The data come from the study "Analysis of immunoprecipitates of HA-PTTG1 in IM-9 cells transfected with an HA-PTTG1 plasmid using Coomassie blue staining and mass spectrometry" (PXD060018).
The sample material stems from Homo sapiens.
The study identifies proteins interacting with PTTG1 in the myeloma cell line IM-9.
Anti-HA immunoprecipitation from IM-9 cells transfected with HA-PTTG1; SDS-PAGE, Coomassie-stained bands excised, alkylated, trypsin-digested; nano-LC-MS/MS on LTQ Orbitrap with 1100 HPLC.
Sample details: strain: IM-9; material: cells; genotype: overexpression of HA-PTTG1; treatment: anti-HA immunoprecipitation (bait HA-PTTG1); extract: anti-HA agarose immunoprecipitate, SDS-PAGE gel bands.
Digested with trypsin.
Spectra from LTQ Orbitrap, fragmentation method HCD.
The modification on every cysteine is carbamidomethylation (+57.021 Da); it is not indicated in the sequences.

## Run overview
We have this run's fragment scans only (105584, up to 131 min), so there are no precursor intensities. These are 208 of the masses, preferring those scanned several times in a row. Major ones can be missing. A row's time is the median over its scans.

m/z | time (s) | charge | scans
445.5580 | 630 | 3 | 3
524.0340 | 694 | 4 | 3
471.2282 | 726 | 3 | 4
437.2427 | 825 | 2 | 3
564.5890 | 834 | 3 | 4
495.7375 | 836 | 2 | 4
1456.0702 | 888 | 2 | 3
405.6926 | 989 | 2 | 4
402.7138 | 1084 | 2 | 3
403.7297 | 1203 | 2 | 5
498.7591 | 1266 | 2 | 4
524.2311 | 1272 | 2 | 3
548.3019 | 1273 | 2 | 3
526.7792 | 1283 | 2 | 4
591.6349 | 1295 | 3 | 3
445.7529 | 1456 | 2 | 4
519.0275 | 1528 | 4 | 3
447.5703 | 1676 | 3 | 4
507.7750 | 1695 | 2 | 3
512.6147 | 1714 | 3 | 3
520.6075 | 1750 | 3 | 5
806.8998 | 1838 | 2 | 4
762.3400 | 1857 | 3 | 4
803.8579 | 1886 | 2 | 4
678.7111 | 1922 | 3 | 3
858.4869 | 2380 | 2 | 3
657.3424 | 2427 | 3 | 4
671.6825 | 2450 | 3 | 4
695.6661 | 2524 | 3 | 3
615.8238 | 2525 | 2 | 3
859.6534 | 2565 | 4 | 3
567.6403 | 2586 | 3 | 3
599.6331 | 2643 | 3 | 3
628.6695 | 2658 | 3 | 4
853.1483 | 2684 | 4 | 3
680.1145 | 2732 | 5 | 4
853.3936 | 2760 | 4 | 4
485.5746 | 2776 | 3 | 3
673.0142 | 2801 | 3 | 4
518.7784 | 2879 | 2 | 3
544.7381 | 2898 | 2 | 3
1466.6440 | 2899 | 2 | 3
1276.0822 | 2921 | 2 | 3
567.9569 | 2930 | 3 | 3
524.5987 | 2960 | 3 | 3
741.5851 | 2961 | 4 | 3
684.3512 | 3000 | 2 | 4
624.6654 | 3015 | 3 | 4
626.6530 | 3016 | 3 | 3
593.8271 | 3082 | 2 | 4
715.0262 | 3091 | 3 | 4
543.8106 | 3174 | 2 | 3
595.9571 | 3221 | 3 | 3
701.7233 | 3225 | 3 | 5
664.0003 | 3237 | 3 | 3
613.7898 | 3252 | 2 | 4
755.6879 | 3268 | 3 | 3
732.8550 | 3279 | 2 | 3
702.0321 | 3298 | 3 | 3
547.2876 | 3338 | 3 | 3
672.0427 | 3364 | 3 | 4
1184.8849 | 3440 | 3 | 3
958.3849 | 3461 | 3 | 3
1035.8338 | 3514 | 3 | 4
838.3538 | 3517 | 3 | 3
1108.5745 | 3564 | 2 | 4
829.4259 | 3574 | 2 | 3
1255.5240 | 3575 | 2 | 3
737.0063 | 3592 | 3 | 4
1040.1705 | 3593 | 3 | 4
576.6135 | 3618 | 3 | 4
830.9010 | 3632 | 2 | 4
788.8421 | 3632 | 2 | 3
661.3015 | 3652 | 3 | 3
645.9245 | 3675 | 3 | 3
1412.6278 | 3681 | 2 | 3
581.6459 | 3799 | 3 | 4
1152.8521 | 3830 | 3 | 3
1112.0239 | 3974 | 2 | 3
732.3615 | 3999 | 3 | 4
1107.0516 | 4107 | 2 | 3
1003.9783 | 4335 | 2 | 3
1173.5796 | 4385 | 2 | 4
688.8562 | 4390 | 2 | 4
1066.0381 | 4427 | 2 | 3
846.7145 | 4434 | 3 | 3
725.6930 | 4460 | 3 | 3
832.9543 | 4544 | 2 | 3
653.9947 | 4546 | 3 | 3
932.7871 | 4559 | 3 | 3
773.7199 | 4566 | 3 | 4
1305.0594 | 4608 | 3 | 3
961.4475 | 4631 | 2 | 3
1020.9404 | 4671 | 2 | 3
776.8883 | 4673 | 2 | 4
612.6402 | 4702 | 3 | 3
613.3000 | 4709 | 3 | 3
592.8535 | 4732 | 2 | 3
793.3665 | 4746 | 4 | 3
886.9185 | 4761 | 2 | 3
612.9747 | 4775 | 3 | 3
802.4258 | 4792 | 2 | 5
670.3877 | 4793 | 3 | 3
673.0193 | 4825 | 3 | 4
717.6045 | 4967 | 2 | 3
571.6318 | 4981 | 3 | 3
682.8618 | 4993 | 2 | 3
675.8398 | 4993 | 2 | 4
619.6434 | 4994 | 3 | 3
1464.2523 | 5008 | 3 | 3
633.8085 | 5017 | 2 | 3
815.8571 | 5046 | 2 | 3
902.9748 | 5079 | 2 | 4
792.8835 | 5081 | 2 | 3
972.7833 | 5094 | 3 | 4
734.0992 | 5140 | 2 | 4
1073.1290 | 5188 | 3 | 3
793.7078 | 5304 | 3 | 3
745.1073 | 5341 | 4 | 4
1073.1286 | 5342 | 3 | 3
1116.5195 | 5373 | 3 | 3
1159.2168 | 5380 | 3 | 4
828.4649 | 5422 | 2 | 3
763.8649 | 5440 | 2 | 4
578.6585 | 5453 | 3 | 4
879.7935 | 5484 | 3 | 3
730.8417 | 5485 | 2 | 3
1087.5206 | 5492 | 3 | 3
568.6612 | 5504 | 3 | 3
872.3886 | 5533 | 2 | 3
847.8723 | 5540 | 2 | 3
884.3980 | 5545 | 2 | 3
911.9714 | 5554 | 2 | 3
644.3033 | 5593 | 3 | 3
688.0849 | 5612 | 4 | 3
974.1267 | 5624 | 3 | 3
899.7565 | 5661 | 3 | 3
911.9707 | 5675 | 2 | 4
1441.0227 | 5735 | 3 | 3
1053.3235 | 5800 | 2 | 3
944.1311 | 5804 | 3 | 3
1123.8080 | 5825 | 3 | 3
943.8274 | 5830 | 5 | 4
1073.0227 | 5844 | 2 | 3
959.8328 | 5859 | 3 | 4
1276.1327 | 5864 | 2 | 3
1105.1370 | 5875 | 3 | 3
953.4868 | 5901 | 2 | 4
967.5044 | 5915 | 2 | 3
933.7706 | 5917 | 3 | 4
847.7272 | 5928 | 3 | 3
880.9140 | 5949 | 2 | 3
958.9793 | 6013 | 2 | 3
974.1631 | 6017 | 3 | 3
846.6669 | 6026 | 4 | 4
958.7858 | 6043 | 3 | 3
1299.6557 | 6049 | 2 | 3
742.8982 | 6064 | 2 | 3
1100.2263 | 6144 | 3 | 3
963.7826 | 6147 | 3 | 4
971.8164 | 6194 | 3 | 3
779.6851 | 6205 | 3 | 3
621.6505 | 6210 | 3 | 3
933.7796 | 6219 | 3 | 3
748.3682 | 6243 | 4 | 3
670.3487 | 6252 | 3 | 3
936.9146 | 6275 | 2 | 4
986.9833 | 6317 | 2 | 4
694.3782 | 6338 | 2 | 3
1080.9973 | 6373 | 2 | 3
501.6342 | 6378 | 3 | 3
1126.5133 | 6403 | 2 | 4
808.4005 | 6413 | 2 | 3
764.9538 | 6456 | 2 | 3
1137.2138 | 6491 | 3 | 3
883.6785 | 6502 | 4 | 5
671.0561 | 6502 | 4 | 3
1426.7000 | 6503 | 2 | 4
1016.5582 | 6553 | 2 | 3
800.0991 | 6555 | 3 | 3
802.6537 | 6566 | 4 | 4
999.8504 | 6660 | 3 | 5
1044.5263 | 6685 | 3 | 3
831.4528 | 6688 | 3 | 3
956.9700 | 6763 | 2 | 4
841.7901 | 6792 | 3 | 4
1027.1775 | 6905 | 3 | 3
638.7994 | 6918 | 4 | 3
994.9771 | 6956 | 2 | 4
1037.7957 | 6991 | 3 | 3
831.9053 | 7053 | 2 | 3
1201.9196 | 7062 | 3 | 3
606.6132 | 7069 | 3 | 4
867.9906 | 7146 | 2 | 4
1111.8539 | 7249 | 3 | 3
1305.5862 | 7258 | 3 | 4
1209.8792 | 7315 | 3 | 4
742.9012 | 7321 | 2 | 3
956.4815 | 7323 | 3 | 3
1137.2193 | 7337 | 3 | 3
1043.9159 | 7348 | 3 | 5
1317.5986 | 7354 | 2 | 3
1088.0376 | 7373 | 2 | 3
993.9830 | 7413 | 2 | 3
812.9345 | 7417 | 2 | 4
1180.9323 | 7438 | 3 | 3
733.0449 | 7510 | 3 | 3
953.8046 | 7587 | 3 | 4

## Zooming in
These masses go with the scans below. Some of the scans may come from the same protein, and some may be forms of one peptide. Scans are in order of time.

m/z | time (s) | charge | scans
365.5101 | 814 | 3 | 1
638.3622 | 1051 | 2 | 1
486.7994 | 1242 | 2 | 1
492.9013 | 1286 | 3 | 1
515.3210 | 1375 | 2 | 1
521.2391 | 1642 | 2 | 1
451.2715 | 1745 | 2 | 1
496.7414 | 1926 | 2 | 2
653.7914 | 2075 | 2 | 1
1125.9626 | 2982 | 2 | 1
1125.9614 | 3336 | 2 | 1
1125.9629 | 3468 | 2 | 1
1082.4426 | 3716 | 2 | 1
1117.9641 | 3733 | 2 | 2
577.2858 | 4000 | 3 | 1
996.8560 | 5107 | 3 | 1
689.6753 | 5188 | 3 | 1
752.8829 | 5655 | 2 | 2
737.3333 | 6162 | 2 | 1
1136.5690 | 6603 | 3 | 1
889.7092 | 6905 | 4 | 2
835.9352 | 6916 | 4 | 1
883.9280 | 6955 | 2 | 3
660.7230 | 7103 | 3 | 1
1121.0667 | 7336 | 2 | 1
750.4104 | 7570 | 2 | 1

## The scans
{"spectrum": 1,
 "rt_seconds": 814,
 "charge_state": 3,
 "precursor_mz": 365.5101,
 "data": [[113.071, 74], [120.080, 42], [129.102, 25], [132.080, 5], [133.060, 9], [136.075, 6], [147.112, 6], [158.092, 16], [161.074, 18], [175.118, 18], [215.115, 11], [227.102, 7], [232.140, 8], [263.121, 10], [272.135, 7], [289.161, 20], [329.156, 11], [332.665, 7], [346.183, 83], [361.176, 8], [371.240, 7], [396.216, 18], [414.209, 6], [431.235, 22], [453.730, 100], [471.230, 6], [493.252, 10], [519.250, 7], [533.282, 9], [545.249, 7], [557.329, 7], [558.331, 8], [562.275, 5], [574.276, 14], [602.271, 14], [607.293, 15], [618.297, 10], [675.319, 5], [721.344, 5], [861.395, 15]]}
Peak annotations:
m/z 453.730: y9^2
m/z 346.183: y4
m/z 120.080: Imm-F
m/z 289.161: y3
m/z 161.074: a2
m/z 175.118: y1
m/z 396.216: y8^2
m/z 158.092: y1-NH3
m/z 607.293: y7
m/z 602.271: b6
m/z 574.276: a6
m/z 215.115: y2-NH3
m/z 329.156: y4-NH3
m/z 493.252: y5
m/z 232.140: y2
m/z 272.135: y3-NH3
m/z 519.250: y10^2
m/z 545.249: b5
m/z 414.209: internal DR[Dimethyl]GG
Assignment: GMDR[Dimethyl]GGFGGGR
Reliability: fairly high, 90%

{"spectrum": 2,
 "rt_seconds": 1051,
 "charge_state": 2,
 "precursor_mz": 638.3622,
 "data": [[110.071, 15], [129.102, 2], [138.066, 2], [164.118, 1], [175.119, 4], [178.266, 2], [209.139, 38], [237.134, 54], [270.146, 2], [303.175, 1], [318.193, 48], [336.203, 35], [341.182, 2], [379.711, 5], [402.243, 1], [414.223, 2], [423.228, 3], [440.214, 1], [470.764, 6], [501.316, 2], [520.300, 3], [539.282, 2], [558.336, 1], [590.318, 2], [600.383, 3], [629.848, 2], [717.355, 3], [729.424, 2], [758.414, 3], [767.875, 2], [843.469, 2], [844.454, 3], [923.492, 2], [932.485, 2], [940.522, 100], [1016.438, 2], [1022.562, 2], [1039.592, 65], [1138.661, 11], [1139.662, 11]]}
Peak annotations:
m/z 940.522: y8
m/z 1039.592: y9
m/z 237.134: b2
m/z 318.193: b3-H2O
m/z 209.139: a2
m/z 336.203: b3
m/z 110.071: Imm-H
m/z 1139.662: y10 M+1
m/z 1138.661: y10
m/z 470.764: y8^2
m/z 175.119: y1
m/z 520.300: y9^2
m/z 600.383: y5
m/z 729.424: y6
m/z 843.469: y7
m/z 923.492: y8-NH3
m/z 629.848: precursor-NH3^2
m/z 539.282: internal PNEVV
m/z 501.316: y4
m/z 1022.562: y9-NH3
m/z 440.214: internal VPNE
m/z 303.175: y2
m/z 402.243: y3
Assignment: HVVPNEVVVQR
Reliability: high, 99%

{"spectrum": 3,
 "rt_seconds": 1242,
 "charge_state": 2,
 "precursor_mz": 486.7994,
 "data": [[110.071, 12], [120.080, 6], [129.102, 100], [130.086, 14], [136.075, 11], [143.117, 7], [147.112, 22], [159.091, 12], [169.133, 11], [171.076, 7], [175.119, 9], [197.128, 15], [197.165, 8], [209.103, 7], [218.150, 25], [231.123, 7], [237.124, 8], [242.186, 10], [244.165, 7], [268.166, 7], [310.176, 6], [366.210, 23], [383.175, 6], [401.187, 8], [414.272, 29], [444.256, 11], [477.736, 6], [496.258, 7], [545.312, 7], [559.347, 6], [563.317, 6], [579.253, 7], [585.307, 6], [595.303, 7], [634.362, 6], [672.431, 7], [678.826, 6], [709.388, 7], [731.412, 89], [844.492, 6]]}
Peak annotations:
m/z 129.102: y1-H2O
m/z 731.412: y7
m/z 414.272: y4-H2O
m/z 218.150: y2
m/z 366.210: y7^2
m/z 147.112: y1
m/z 197.128: b4-NH3^2
m/z 130.086: y1-NH3
m/z 242.186: b2
m/z 401.187: internal PAMT
m/z 545.312: y5-H2O
m/z 563.317: y5
m/z 585.307: internal PAMTIA
m/z 844.492: y8
m/z 634.362: y6
Assignment: KIPAMTIAK
Reliability: high, 99%

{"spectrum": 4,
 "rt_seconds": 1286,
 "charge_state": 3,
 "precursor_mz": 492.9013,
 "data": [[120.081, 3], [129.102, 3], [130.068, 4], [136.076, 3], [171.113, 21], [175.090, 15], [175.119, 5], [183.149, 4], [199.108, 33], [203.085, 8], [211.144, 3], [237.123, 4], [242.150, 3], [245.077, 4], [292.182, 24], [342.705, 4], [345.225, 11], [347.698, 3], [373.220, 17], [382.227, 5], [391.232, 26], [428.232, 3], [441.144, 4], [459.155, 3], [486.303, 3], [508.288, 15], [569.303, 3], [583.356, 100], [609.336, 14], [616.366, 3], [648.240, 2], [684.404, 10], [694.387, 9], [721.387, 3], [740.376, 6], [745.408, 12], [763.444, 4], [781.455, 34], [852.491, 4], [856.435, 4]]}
Peak annotations:
m/z 120.081: Imm-F
m/z 569.303: y5
m/z 129.102: y1-H2O
m/z 648.240: b5
Assignment: RSEDCFILDHGK
Reliability: low, 60%

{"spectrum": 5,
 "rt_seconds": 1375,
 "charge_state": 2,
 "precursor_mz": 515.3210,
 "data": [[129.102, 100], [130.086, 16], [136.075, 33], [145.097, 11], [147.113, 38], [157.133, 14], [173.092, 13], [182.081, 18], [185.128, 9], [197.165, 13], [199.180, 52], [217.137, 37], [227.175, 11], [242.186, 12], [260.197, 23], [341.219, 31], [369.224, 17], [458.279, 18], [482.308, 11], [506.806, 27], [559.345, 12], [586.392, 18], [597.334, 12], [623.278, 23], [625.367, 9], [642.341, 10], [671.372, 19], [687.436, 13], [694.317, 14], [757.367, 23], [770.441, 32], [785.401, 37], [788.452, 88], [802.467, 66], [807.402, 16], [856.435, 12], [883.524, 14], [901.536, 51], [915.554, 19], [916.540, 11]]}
Peak annotations:
m/z 129.102: y1-H2O
m/z 788.452: y8
m/z 901.536: y9
m/z 147.113: y1
m/z 770.441: b8
m/z 506.806: precursor-NH3^2
m/z 260.197: y2
m/z 671.372: b7
m/z 586.392: y6
m/z 130.086: y1-NH3
m/z 883.524: b9
m/z 242.186: b2
Assignment: KLSDGVAVLK
Reliability: high, 99%

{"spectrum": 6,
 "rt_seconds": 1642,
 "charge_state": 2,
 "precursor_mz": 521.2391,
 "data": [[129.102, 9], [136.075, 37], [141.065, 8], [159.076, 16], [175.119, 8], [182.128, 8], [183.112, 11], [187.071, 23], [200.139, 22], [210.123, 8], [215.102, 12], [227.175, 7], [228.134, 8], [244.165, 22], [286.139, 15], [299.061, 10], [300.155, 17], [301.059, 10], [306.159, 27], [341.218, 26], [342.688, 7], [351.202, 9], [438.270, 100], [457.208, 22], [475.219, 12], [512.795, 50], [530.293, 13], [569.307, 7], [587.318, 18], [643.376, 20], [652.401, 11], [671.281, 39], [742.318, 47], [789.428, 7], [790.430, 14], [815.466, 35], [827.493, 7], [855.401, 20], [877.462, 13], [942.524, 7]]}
Peak annotations:
m/z 742.318: y6
m/z 671.281: y5
m/z 136.075: Imm-Y
m/z 306.159: y2
m/z 187.071: b2
m/z 855.401: y7
m/z 300.155: b3
m/z 159.076: a2
m/z 175.119: y1
Assignment: GELASYDMR
Reliability: high, 99%

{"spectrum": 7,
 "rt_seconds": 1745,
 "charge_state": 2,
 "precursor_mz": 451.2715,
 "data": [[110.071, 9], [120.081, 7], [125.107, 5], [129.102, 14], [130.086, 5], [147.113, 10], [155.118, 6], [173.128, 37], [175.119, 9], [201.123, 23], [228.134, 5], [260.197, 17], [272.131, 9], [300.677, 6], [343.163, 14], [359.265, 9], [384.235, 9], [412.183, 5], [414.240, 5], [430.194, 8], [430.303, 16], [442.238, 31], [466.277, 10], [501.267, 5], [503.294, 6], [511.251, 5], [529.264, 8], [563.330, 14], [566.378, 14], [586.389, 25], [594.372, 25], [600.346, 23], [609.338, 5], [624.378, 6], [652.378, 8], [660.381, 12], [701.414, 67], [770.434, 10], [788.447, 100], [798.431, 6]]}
Relative to scan 5, this peptide measures about 128.10 Da lighter. The peaks in common include that scan's y1, y2, y6 and y8.
Peak annotations:
m/z 788.447: y8
m/z 701.414: y7
m/z 173.128: a2
m/z 586.389: y6
m/z 201.123: b2
m/z 260.197: y2
m/z 430.303: y4
m/z 343.163: internal DGVA
m/z 129.102: y1-H2O
m/z 147.113: y1
m/z 770.434: y8-H2O
m/z 359.265: y3
m/z 130.086: y1-NH3
m/z 228.134: internal GVA
Assignment: LSDGVAVLK
Reliability: high, 99%

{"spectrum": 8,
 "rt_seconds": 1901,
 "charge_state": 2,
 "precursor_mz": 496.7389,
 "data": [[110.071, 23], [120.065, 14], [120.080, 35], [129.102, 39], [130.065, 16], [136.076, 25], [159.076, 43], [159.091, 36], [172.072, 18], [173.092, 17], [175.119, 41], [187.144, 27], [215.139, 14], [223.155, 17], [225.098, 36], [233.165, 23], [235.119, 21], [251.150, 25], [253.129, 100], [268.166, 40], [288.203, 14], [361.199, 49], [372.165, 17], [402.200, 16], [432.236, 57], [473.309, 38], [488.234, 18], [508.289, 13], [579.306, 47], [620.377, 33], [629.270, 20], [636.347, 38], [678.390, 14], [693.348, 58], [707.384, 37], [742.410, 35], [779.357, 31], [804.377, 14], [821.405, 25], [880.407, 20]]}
Peak annotations:
m/z 693.348: y5
m/z 432.236: y3
m/z 361.199: y2
m/z 579.306: y4
m/z 175.119: y1
m/z 159.091: Imm-W
m/z 120.080: Imm-F
m/z 821.405: y6
m/z 172.072: b2
m/z 804.377: y6-NH3
Assignment: GNQNFAWR
Reliability: high, 99%

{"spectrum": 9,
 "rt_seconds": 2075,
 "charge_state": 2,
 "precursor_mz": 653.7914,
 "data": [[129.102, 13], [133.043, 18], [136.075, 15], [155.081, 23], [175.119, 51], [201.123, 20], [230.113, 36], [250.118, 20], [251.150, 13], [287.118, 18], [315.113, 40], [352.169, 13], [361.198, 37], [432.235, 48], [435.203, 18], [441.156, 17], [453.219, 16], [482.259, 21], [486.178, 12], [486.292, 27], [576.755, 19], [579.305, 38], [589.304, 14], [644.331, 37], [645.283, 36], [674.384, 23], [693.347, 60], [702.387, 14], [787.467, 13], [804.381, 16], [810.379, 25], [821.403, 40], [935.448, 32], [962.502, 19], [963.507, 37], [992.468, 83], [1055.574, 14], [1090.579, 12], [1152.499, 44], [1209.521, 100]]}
Compared with scan 8, this peptide measures about 314.10 Da heavier. Shared peaks include that scan's y1, y2, y3, y4, y5 and y6. Shifted by that mass: that scan's b2 to 486.178 (b5 here).
Peak annotations:
m/z 1209.521: y10
m/z 992.468: y8
m/z 693.347: y5
m/z 175.119: y1
m/z 432.235: y3
m/z 1152.499: y9
m/z 315.113: b3
m/z 821.403: y6
m/z 579.305: y4
m/z 361.198: y2
m/z 645.283: precursor-NH3^2
m/z 935.448: y7
m/z 155.081: b2
m/z 576.755: y9^2
m/z 133.043: Imm-C(cam)
m/z 287.118: a3
m/z 804.381: y6-NH3
m/z 486.178: b5
Assignment: PGCGNQNFAWR
Reliability: high, 99%

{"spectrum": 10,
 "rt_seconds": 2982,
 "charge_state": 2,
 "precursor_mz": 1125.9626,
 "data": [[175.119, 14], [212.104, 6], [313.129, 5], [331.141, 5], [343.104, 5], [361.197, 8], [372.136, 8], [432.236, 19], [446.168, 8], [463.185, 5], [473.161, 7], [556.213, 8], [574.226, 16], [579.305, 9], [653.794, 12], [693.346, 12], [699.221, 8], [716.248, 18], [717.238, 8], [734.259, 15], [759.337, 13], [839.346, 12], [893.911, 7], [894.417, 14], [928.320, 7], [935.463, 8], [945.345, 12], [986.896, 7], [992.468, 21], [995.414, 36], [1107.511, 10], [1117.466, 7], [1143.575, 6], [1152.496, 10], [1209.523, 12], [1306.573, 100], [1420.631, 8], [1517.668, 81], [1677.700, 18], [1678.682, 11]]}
Against scan 9, this peptide measures about 944.34 Da heavier. Shared peaks include that scan's y1, y2, y3, y4, y5, y8, y9 and y10.
Peak annotations:
m/z 1306.573: y11
m/z 1517.668: y13
m/z 992.468: y8
m/z 432.236: y3
m/z 716.248: b6-H2O
m/z 1677.700: y14
m/z 574.226: b5
m/z 734.259: b6
m/z 175.119: y1
m/z 759.337: y13^2
m/z 1209.523: y10
m/z 653.794: y11^2
m/z 945.345: b8
m/z 693.346: y5
m/z 839.346: y14^2
m/z 1152.496: y9
m/z 579.305: y4
m/z 361.197: y2
m/z 446.168: b4
m/z 717.238: b6-NH3
m/z 1420.631: y12
m/z 556.213: b5-H2O
m/z 372.136: internal CPN
m/z 928.320: b8-NH3
m/z 212.104: internal PN
m/z 331.141: internal W[Oxidation]Q
Assignment: AGDW[Oxidation]QCPNPGCGNQNFAWR
Reliability: medium, 70%

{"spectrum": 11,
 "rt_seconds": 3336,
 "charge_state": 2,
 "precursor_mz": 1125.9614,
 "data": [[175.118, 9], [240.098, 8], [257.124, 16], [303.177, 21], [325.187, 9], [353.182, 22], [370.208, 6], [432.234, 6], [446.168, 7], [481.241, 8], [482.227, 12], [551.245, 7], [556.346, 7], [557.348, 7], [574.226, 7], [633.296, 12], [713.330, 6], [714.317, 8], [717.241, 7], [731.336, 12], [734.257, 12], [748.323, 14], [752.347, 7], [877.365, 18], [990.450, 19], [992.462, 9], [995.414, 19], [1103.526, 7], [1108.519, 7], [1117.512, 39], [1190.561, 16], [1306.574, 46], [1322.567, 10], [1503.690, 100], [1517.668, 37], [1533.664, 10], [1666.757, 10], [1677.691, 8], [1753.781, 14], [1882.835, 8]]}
Peak annotations:
m/z 1306.574: y11
m/z 1517.668: y13
m/z 734.257: b6
m/z 992.462: y8
m/z 175.118: y1
m/z 1677.691: y14
m/z 574.226: b5
m/z 446.168: b4
m/z 432.234: y3
Assignment: AGDW[Oxidation]QCPNPGCGNQNFAWR
Reliability: very low, 35%

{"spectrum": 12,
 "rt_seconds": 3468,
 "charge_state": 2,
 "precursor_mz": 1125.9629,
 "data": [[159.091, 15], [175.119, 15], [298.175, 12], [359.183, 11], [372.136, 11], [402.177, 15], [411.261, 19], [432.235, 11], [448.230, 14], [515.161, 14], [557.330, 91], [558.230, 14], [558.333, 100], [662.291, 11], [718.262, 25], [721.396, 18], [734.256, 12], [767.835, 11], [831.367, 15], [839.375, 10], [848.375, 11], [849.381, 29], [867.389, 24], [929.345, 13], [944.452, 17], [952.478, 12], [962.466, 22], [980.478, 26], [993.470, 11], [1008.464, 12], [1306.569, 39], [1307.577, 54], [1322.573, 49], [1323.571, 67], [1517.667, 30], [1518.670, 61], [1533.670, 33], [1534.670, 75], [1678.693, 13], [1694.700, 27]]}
Peak annotations:
m/z 1323.571: y11 M+1
m/z 1322.573: y11
m/z 1533.670: y13
m/z 718.262: b6
m/z 175.119: y1
m/z 159.091: Imm-W
m/z 558.230: b5
m/z 448.230: y3
m/z 1008.464: y8
m/z 359.183: y2-H2O
Assignment: AGDWQCPNPGCGNQNFAW[Oxidation]R
Reliability: very low, 35%

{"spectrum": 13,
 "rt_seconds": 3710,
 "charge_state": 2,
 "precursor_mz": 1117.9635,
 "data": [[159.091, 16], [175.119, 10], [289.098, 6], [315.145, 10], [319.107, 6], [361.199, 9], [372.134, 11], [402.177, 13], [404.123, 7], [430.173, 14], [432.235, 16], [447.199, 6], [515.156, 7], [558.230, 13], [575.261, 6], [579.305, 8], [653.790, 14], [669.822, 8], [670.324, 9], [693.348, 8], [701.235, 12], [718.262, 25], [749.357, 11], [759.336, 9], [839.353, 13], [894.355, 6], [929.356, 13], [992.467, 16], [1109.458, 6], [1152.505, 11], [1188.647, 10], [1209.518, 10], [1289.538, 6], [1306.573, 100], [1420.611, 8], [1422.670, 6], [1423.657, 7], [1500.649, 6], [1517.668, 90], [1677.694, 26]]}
Relative to scan 9, this peptide measures about 928.34 Da heavier. Shared peaks include that scan's y1, y2, y3, y4, y5, y8, y9 and y10.
Peak annotations:
m/z 1306.573: y11
m/z 1517.668: y13
m/z 1677.694: y14
m/z 718.262: b6
m/z 992.467: y8
m/z 432.235: y3
m/z 159.091: Imm-W
m/z 653.790: y11^2
m/z 430.173: b4
m/z 839.353: y14^2
m/z 558.230: b5
m/z 929.356: b8
m/z 402.177: a4
m/z 701.235: b6-NH3
m/z 372.134: internal CPN
m/z 1152.505: y9
m/z 315.145: internal WQ
m/z 1209.518: y10
m/z 175.119: y1
m/z 759.336: y13^2
m/z 361.199: y2
m/z 1420.611: y12
m/z 579.305: y4
m/z 693.348: y5
m/z 1289.538: y11-NH3
m/z 1500.649: y13-NH3
m/z 289.098: internal QC
m/z 1109.458: precursor-NH3^2
Assignment: AGDWQCPNPGCGNQNFAWR
Reliability: high, 99%

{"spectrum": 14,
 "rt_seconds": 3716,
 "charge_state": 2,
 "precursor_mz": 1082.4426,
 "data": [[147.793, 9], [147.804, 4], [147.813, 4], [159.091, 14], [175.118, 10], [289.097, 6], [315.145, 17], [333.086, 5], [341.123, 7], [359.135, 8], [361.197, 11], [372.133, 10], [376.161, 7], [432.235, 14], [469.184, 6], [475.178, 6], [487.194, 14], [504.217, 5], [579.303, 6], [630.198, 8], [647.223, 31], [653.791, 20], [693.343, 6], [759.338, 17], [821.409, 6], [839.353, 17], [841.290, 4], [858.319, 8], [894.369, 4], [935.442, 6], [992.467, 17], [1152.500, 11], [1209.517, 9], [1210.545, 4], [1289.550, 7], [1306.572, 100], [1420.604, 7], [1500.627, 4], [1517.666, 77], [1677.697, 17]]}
Relative to scan 13, this peptide measures about 71.04 Da lighter. Shared peaks include that scan's y10, y11, y11^2, y12, y13, y13^2, y14 and y14^2. Shifted by that mass: scan 13's b4 to 359.135 (b3 here), b5 to 487.194 (b4 here), b6 to 647.223 (b5 here), b8 to 858.319 (b7 here).
Peak annotations:
m/z 1306.572: y11
m/z 1517.666: y13
m/z 647.223: b5
m/z 653.791: y11^2
m/z 315.145: internal WQ
m/z 992.467: y8
m/z 839.353: y14^2
m/z 759.338: y13^2
m/z 1677.697: y14
m/z 159.091: Imm-W
m/z 432.235: y3
m/z 487.194: b4
m/z 361.197: y2
m/z 1152.500: y9
m/z 372.133: internal CPN
m/z 175.118: y1
m/z 1209.517: y10
m/z 359.135: b3
m/z 630.198: b5-NH3
m/z 858.319: b7
m/z 1289.550: y11-NH3
m/z 341.123: b3-H2O
m/z 1420.604: y12
m/z 475.178: internal WQC
m/z 469.184: b4-H2O
m/z 693.343: y5
m/z 579.303: y4
m/z 289.097: internal QC
m/z 821.409: y6
m/z 935.442: y7
m/z 504.217: internal NQNF
m/z 841.290: b7-NH3
m/z 1500.627: y13-NH3
Assignment: GDWQCPNPGCGNQNFAWR
Reliability: high, 99%

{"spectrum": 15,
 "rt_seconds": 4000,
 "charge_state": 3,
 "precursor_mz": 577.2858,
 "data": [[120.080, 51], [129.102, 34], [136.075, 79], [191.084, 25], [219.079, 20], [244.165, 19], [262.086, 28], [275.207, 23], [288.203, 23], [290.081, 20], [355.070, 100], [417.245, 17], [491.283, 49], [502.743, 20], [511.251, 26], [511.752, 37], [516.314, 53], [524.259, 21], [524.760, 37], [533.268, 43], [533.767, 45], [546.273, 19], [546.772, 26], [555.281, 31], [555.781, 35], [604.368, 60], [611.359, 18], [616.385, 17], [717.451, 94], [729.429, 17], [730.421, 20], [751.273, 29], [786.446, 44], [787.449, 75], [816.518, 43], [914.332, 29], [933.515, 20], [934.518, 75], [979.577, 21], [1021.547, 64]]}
Peak annotations:
m/z 717.451: y6
m/z 136.075: Imm-Y
m/z 604.368: y5
m/z 120.080: Imm-F
m/z 491.283: y4
m/z 816.518: y7
m/z 129.102: y1-H2O
m/z 914.332: b7
m/z 751.273: b6
m/z 262.086: a2
m/z 275.207: y2
m/z 979.577: y8
m/z 290.081: b2
Assignment: CEFQDAYVLLSEKK
Reliability: high, 99%

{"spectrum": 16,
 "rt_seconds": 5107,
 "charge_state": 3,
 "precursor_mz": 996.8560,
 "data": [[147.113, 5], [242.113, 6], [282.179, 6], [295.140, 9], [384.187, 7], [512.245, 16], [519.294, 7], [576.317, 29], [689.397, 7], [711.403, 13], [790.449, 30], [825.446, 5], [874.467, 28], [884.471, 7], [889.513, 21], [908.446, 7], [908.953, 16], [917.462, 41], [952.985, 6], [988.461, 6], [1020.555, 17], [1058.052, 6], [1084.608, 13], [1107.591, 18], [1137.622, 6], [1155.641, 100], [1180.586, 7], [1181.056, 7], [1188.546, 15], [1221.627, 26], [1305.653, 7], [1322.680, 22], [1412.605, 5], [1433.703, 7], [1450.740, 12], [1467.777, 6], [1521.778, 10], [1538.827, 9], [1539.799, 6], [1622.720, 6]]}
Peak annotations:
m/z 1155.641: b11
m/z 917.462: y18^2
m/z 790.449: y7
m/z 576.317: y5
m/z 874.467: b8
m/z 1221.627: y11
m/z 1322.680: y12
m/z 889.513: y8
m/z 1107.591: y10
m/z 1020.555: y9
m/z 512.245: internal PGSAAQ
m/z 908.953: y18-NH3^2
m/z 711.403: b7
m/z 1084.608: b10
m/z 1450.740: y13
m/z 1521.778: y14
m/z 1538.827: b16
m/z 689.397: y6
m/z 1305.653: y12-NH3
m/z 884.471: b18^2
m/z 519.294: y4
m/z 384.187: internal PGSAA
m/z 1433.703: y13-NH3
m/z 1137.622: b11-H2O
m/z 282.179: internal PLA
m/z 1467.777: b15
m/z 242.113: internal PGS
m/z 1058.052: y21^2
m/z 952.985: y19^2
m/z 147.113: y1
Assignment: KTTPPSVYPLAPGSAAQTNSMVTLGCLVK
Reliability: high, 99%

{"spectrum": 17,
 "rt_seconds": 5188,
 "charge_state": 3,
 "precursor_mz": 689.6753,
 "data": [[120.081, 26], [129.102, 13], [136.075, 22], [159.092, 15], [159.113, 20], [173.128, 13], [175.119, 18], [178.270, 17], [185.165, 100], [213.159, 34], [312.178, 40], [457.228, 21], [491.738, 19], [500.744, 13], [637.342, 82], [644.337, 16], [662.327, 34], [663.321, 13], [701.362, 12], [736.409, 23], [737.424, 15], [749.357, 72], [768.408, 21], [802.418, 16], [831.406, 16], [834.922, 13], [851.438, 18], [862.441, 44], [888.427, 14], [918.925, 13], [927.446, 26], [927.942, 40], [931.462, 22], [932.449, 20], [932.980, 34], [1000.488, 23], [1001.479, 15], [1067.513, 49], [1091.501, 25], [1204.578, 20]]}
Peak annotations:
m/z 185.165: a2
m/z 637.342: y5
m/z 1067.513: y9
m/z 312.178: y2
m/z 213.159: b2
m/z 736.409: y6
m/z 851.438: y7
m/z 175.119: y1
m/z 918.925: y16-H2O^2
Assignment: IVGELEQ[Deamidated]MVSEDVPLDHR
Reliability: low, 55%
Other possibilities: IVGELEQMVSEDVPLDHR selected as M+1 - very low, 25%
The 1 Da shift has two readings: isotope or deamidation.

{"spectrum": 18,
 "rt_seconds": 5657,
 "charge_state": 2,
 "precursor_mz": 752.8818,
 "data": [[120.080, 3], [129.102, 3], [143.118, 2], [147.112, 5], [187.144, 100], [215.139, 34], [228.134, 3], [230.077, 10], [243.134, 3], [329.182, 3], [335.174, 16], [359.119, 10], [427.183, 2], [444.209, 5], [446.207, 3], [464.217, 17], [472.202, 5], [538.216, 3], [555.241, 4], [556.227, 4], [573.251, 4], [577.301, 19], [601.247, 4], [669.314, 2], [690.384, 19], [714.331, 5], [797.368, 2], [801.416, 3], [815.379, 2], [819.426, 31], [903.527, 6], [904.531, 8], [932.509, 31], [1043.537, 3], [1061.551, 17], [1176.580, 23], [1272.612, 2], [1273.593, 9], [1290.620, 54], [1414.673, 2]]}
Peak annotations:
m/z 187.144: a2
m/z 1290.620: y11
m/z 215.139: b2
m/z 819.426: y7
m/z 932.509: y8
m/z 1176.580: y10
m/z 577.301: y5
m/z 690.384: y6
m/z 1061.551: y9
m/z 464.217: y4
m/z 335.174: y3
m/z 359.119: internal NDE
m/z 230.077: internal ND
m/z 1273.593: y11-NH3
m/z 444.209: b4
m/z 147.112: y1
m/z 472.202: internal LNDE
m/z 556.227: b5-NH3
m/z 573.251: b5
m/z 555.241: b5-H2O
m/z 446.207: y4-H2O
m/z 329.182: b3
m/z 129.102: y1-H2O
m/z 243.134: internal EL
m/z 801.416: y7-H2O
m/z 1043.537: y9-H2O
m/z 228.134: internal LN
m/z 427.183: b4-NH3
m/z 797.368: b7-H2O
m/z 669.314: b6-NH3
m/z 815.379: b7
m/z 1272.612: y11-H2O
Assignment: TLNDELEIIEGMK
Reliability: high, 99%

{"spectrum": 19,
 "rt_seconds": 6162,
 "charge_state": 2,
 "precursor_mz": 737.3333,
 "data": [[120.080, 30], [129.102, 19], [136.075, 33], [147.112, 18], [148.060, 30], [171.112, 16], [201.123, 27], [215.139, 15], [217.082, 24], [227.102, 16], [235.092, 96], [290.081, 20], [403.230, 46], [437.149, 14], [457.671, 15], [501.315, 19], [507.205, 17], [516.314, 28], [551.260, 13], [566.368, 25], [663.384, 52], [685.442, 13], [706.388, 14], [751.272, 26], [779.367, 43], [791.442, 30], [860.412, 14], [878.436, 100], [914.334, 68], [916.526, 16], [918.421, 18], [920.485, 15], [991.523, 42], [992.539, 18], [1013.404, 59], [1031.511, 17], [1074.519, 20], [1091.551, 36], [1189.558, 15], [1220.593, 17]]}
Compared with scan 15, the neutral mass is about 256.18 Da lighter. The peaks in common include that scan's b2, b6 and b7. Moved by the same mass: scan 15's y4 to 235.092 (y2 here).
Peak annotations:
m/z 235.092: y2
m/z 914.334: b7
m/z 1013.404: b8
m/z 136.075: Imm-Y
m/z 120.080: Imm-F
m/z 148.060: y1
m/z 751.272: b6
m/z 217.082: y2-H2O
m/z 290.081: b2
m/z 437.149: b3
Assignment: CEFQDAYVLLSE
Reliability: high, 99%

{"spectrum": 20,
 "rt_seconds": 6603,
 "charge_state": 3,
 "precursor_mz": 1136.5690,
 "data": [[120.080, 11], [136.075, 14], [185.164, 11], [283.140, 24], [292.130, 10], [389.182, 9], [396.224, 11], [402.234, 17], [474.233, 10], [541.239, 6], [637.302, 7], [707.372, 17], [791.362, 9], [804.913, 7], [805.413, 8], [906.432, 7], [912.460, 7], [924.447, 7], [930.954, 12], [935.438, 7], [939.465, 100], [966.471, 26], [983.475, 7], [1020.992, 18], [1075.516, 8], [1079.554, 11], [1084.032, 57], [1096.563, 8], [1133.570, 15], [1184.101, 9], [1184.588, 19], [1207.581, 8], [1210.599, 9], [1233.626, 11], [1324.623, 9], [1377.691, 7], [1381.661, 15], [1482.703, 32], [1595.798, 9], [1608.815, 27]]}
Peak annotations:
m/z 939.465: y17-H2O^2
m/z 1084.032: y20^2
m/z 1608.815: y15
m/z 402.234: y4
m/z 1133.570: y21^2
m/z 136.075: Imm-Y
m/z 1233.626: y23^2
m/z 120.080: Imm-F
m/z 292.130: b3
m/z 1184.101: y22^2
m/z 1595.798: b16-H2O
m/z 805.413: y15^2 M+1
m/z 1075.516: y20-NH3^2
m/z 1096.563: y10
m/z 924.447: b9-H2O
m/z 804.913: y15^2
m/z 983.475: y9
m/z 637.302: b6-H2O
Assignment: SGFYSLSSLVTVPSSTWPSQTVICNVAHPASK
Reliability: fairly high, 90%

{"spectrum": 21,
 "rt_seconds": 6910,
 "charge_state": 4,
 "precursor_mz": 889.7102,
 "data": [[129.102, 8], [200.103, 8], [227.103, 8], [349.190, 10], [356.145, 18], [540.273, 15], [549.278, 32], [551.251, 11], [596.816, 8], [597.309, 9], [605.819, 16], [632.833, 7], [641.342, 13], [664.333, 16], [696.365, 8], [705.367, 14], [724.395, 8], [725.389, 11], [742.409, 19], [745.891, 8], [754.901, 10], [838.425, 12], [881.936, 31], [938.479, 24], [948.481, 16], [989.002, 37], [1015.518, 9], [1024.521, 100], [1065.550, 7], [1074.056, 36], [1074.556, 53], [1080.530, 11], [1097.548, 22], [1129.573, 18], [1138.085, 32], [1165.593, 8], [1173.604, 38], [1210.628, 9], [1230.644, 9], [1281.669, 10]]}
Peak annotations:
m/z 1024.521: y20^2
m/z 1074.556: y21^2 M+1
m/z 1173.604: y23^2
m/z 989.002: y19^2
m/z 1074.056: y21^2
m/z 1138.085: y22^2
m/z 549.278: b10^2
m/z 881.936: y17^2
m/z 938.479: y18^2
m/z 1097.548: b10
m/z 742.409: b7
m/z 1129.573: y22-NH3^2
m/z 356.145: internal PEE
m/z 948.481: y9
m/z 605.819: b11^2
m/z 664.333: y6
m/z 540.273: b10-H2O^2
m/z 705.367: b13^2
m/z 641.342: b12^2
m/z 838.425: y16^2
m/z 551.251: y5
m/z 725.389: b7-NH3
m/z 1080.530: b10-NH3
m/z 1281.669: b12
m/z 349.190: y3
m/z 754.901: b14^2
m/z 597.309: b11-NH3^2
m/z 1015.518: y20-H2O^2
m/z 1210.628: b11
m/z 200.103: internal AQ
m/z 129.102: y1-H2O
m/z 596.816: b11-H2O^2
m/z 696.365: b13-H2O^2
m/z 227.103: internal PE
m/z 724.395: b7-H2O
m/z 1065.550: y21-NH3^2
Assignment: QSKPVTTPEEIAQVATISANGDKEIGNIISDAMK
Reliability: fairly high, 90%

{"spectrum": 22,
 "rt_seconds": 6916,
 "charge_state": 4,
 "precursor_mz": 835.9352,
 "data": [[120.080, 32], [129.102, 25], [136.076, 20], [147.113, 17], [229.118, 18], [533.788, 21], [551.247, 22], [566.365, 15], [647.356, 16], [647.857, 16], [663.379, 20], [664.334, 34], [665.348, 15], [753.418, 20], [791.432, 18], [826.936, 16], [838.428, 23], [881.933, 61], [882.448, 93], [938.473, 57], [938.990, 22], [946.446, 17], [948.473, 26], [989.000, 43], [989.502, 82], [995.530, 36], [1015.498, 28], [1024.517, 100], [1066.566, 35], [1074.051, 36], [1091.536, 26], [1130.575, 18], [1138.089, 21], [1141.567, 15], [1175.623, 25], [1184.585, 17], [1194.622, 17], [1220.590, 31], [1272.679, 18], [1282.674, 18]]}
Compared with scan 21, the neutral mass is about 215.10 Da lighter. The peaks in common include that scan's y9, y16^2, y17^2, y18^2, y19^2, y20^2, y21^2 and y22^2. Moved by the same mass, divided by the ion's charge: scan 21's b10 to 882.448 (b8 here), b11 to 995.530 (b9 here), b12 to 1066.566 (b10 here), b12^2 to 533.788 (b10^2 here), b14^2 to 647.356 (b12^2 here).
Peak annotations:
m/z 1024.517: y20^2
m/z 882.448: b8
m/z 989.502: y19^2 M+1
m/z 881.933: y17^2
m/z 938.473: y18^2
m/z 989.000: y19^2
m/z 995.530: b9
m/z 1074.051: y21^2
m/z 1066.566: b10
m/z 664.334: y6
m/z 1015.498: y20-H2O^2
m/z 948.473: y9
m/z 129.102: y1-H2O
m/z 838.428: y16^2
m/z 551.247: y5
m/z 533.788: b10^2
m/z 1138.089: y22^2
m/z 753.418: b7
m/z 1282.674: b25^2
m/z 1194.622: b11
m/z 147.113: y1
m/z 647.857: b12^2 M+1
m/z 647.356: b12^2
Assignment: KPVTTPEEIAQVATISANGDKEIGNIISDAMK
Reliability: fairly high, 90%

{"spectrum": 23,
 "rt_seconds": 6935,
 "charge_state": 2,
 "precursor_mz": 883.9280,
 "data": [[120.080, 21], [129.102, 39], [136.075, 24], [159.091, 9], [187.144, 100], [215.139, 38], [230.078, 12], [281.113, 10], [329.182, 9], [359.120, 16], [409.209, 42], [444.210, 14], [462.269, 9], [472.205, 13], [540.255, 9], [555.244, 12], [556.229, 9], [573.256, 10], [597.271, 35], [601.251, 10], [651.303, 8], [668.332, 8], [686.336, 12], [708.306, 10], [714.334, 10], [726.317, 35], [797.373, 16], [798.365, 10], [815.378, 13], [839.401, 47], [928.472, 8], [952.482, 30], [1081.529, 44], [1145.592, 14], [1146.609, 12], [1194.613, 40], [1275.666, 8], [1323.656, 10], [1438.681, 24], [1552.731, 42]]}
Against scan 18, this peptide measures about 262.09 Da heavier. The peaks in common include that scan's b2, b3, b4, b5 and b7. Shifted by that mass: scan 18's y1 to 409.209 (y3 here), y3 to 597.271 (y5 here), y4 to 726.317 (y6 here), y5 to 839.401 (y7 here), y6 to 952.482 (y8 here).
Peak annotations:
m/z 187.144: a2
m/z 839.401: y7
m/z 1081.529: y9
m/z 1552.731: y13
m/z 409.209: y3
m/z 1194.613: y10
m/z 215.139: b2
m/z 726.317: y6
m/z 597.271: y5
m/z 952.482: y8
m/z 1438.681: y12
m/z 120.080: Imm-F
m/z 359.120: internal NDE
m/z 797.373: b7-H2O
m/z 444.210: b4
m/z 472.205: internal LNDE
m/z 815.378: b7
m/z 230.078: internal ND
m/z 686.336: b6
m/z 555.244: b5-H2O
m/z 1323.656: y11
m/z 798.365: b7-NH3
m/z 708.306: y6-H2O
m/z 281.113: y2
m/z 573.256: b5
m/z 329.182: b3
m/z 540.255: y4
m/z 556.229: b5-NH3
m/z 928.472: b8
m/z 668.332: b6-H2O
Assignment: TLNDELEIIEGMKFD
Reliability: high, 99%

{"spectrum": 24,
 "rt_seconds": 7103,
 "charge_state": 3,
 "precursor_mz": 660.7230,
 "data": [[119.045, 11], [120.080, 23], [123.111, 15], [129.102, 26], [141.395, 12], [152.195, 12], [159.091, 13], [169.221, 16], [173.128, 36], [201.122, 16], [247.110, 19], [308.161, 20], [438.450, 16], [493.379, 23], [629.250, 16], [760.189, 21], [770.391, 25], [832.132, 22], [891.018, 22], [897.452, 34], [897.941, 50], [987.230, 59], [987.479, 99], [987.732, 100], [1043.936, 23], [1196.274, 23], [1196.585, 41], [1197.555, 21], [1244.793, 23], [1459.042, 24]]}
Peak annotations: none
Assignment: no reliable match

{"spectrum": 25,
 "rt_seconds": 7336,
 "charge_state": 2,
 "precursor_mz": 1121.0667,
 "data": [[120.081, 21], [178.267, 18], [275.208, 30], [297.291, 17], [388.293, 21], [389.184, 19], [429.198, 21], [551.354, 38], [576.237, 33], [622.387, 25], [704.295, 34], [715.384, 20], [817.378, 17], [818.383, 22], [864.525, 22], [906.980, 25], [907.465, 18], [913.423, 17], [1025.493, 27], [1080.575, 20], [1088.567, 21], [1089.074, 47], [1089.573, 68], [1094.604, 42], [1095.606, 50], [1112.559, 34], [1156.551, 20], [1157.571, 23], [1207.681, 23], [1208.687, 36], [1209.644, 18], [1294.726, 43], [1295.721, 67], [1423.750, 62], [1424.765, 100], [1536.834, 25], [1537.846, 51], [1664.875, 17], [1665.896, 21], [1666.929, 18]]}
Peak annotations: none
Assignment: unidentified

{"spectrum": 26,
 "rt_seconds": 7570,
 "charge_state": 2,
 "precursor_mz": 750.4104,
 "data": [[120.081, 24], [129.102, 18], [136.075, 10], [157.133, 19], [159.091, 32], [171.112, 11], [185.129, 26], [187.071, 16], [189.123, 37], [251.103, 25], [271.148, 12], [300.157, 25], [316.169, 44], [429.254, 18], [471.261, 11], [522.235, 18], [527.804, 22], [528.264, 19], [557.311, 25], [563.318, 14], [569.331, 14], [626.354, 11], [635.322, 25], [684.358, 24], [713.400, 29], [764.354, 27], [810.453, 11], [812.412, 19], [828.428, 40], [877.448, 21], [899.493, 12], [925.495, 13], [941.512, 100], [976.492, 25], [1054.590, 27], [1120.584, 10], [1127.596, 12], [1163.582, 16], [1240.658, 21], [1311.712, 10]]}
Peak annotations:
m/z 941.512: b9
m/z 316.169: b3
m/z 828.428: b8
m/z 189.123: y2
m/z 713.400: b7
m/z 1054.590: b10
m/z 185.129: b2
m/z 557.311: b5
m/z 300.157: internal LAD
m/z 1240.658: b12
m/z 157.133: a2
m/z 429.254: b4
m/z 187.071: internal AD
m/z 925.495: y10-H2O
m/z 171.112: y2-H2O
Assignment: ALMLQGVDLLADAVA
Reliability: high, 99%

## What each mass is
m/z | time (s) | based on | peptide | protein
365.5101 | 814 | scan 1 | GMDR[Dimethyl]GGFGGGR | EWSR1
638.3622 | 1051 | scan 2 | HVVPNEVVVQR | GSN of Bos taurus, a contaminant
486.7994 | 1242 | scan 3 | KIPAMTIAK | HSPD1
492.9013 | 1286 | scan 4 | RSEDCFILDHGK (uncertain) | GSN of Bos taurus, a contaminant, if the peptide is right
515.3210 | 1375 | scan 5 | KLSDGVAVLK | HSPD1
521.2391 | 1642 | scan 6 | GELASYDMR | IDH3B
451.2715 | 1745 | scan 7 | LSDGVAVLK | HSPD1
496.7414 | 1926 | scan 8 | GNQNFAWR | EWSR1
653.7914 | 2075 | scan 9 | PGCGNQNFAWR | EWSR1
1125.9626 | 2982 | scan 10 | AGDW[Oxidation]QCPNPGCGNQNFAWR (uncertain) | EWSR1, if the peptide is right
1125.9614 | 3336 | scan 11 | AGDW[Oxidation]QCPNPGCGNQNFAWR (only a guess) | EWSR1, if the peptide is right
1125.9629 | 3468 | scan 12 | AGDWQCPNPGCGNQNFAW[Oxidation]R (only a guess) | EWSR1, if the peptide is right
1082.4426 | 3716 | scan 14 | GDWQCPNPGCGNQNFAWR | EWSR1
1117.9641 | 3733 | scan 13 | AGDWQCPNPGCGNQNFAWR | EWSR1
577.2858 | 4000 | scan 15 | CEFQDAYVLLSEKK | HSPD1
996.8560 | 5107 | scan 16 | KTTPPSVYPLAPGSAAQTNSMVTLGCLVK | -
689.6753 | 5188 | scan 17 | IVGELEQ[Deamidated]MVSEDVPLDHR (uncertain) | HDLBP
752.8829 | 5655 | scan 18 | TLNDELEIIEGMK | HSPD1
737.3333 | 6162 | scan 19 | CEFQDAYVLLSE | HSPD1
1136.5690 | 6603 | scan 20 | SGFYSLSSLVTVPSSTWPSQTVICNVAHPASK | -
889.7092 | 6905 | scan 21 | QSKPVTTPEEIAQVATISANGDKEIGNIISDAMK | HSPD1
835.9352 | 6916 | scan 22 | KPVTTPEEIAQVATISANGDKEIGNIISDAMK | HSPD1
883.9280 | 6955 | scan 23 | TLNDELEIIEGMKFD | HSPD1
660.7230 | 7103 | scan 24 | unlabelled | -
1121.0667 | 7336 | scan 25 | unlabelled | -
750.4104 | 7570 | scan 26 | ALMLQGVDLLADAVA | HSPD1

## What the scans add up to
- Scans 1, 8, 9, 13 and 14: 5 peptides of RNA-binding protein EWS (EWSR1, Q01844). These scans cover residues 519-537 and 604-614 of its 656 residues. Scans 10, 11 and 12 may belong here too.
- Scans 3, 5, 7, 15, 18, 19, 21, 22, 23 and 26: 10 peptides of 60 kDa heat shock protein, mitochondrial (HSPD1, P10809). These scans cover residues 38-52, 158-191, 206-220, 237-250, 396-405 and 473-481 of its 573 residues.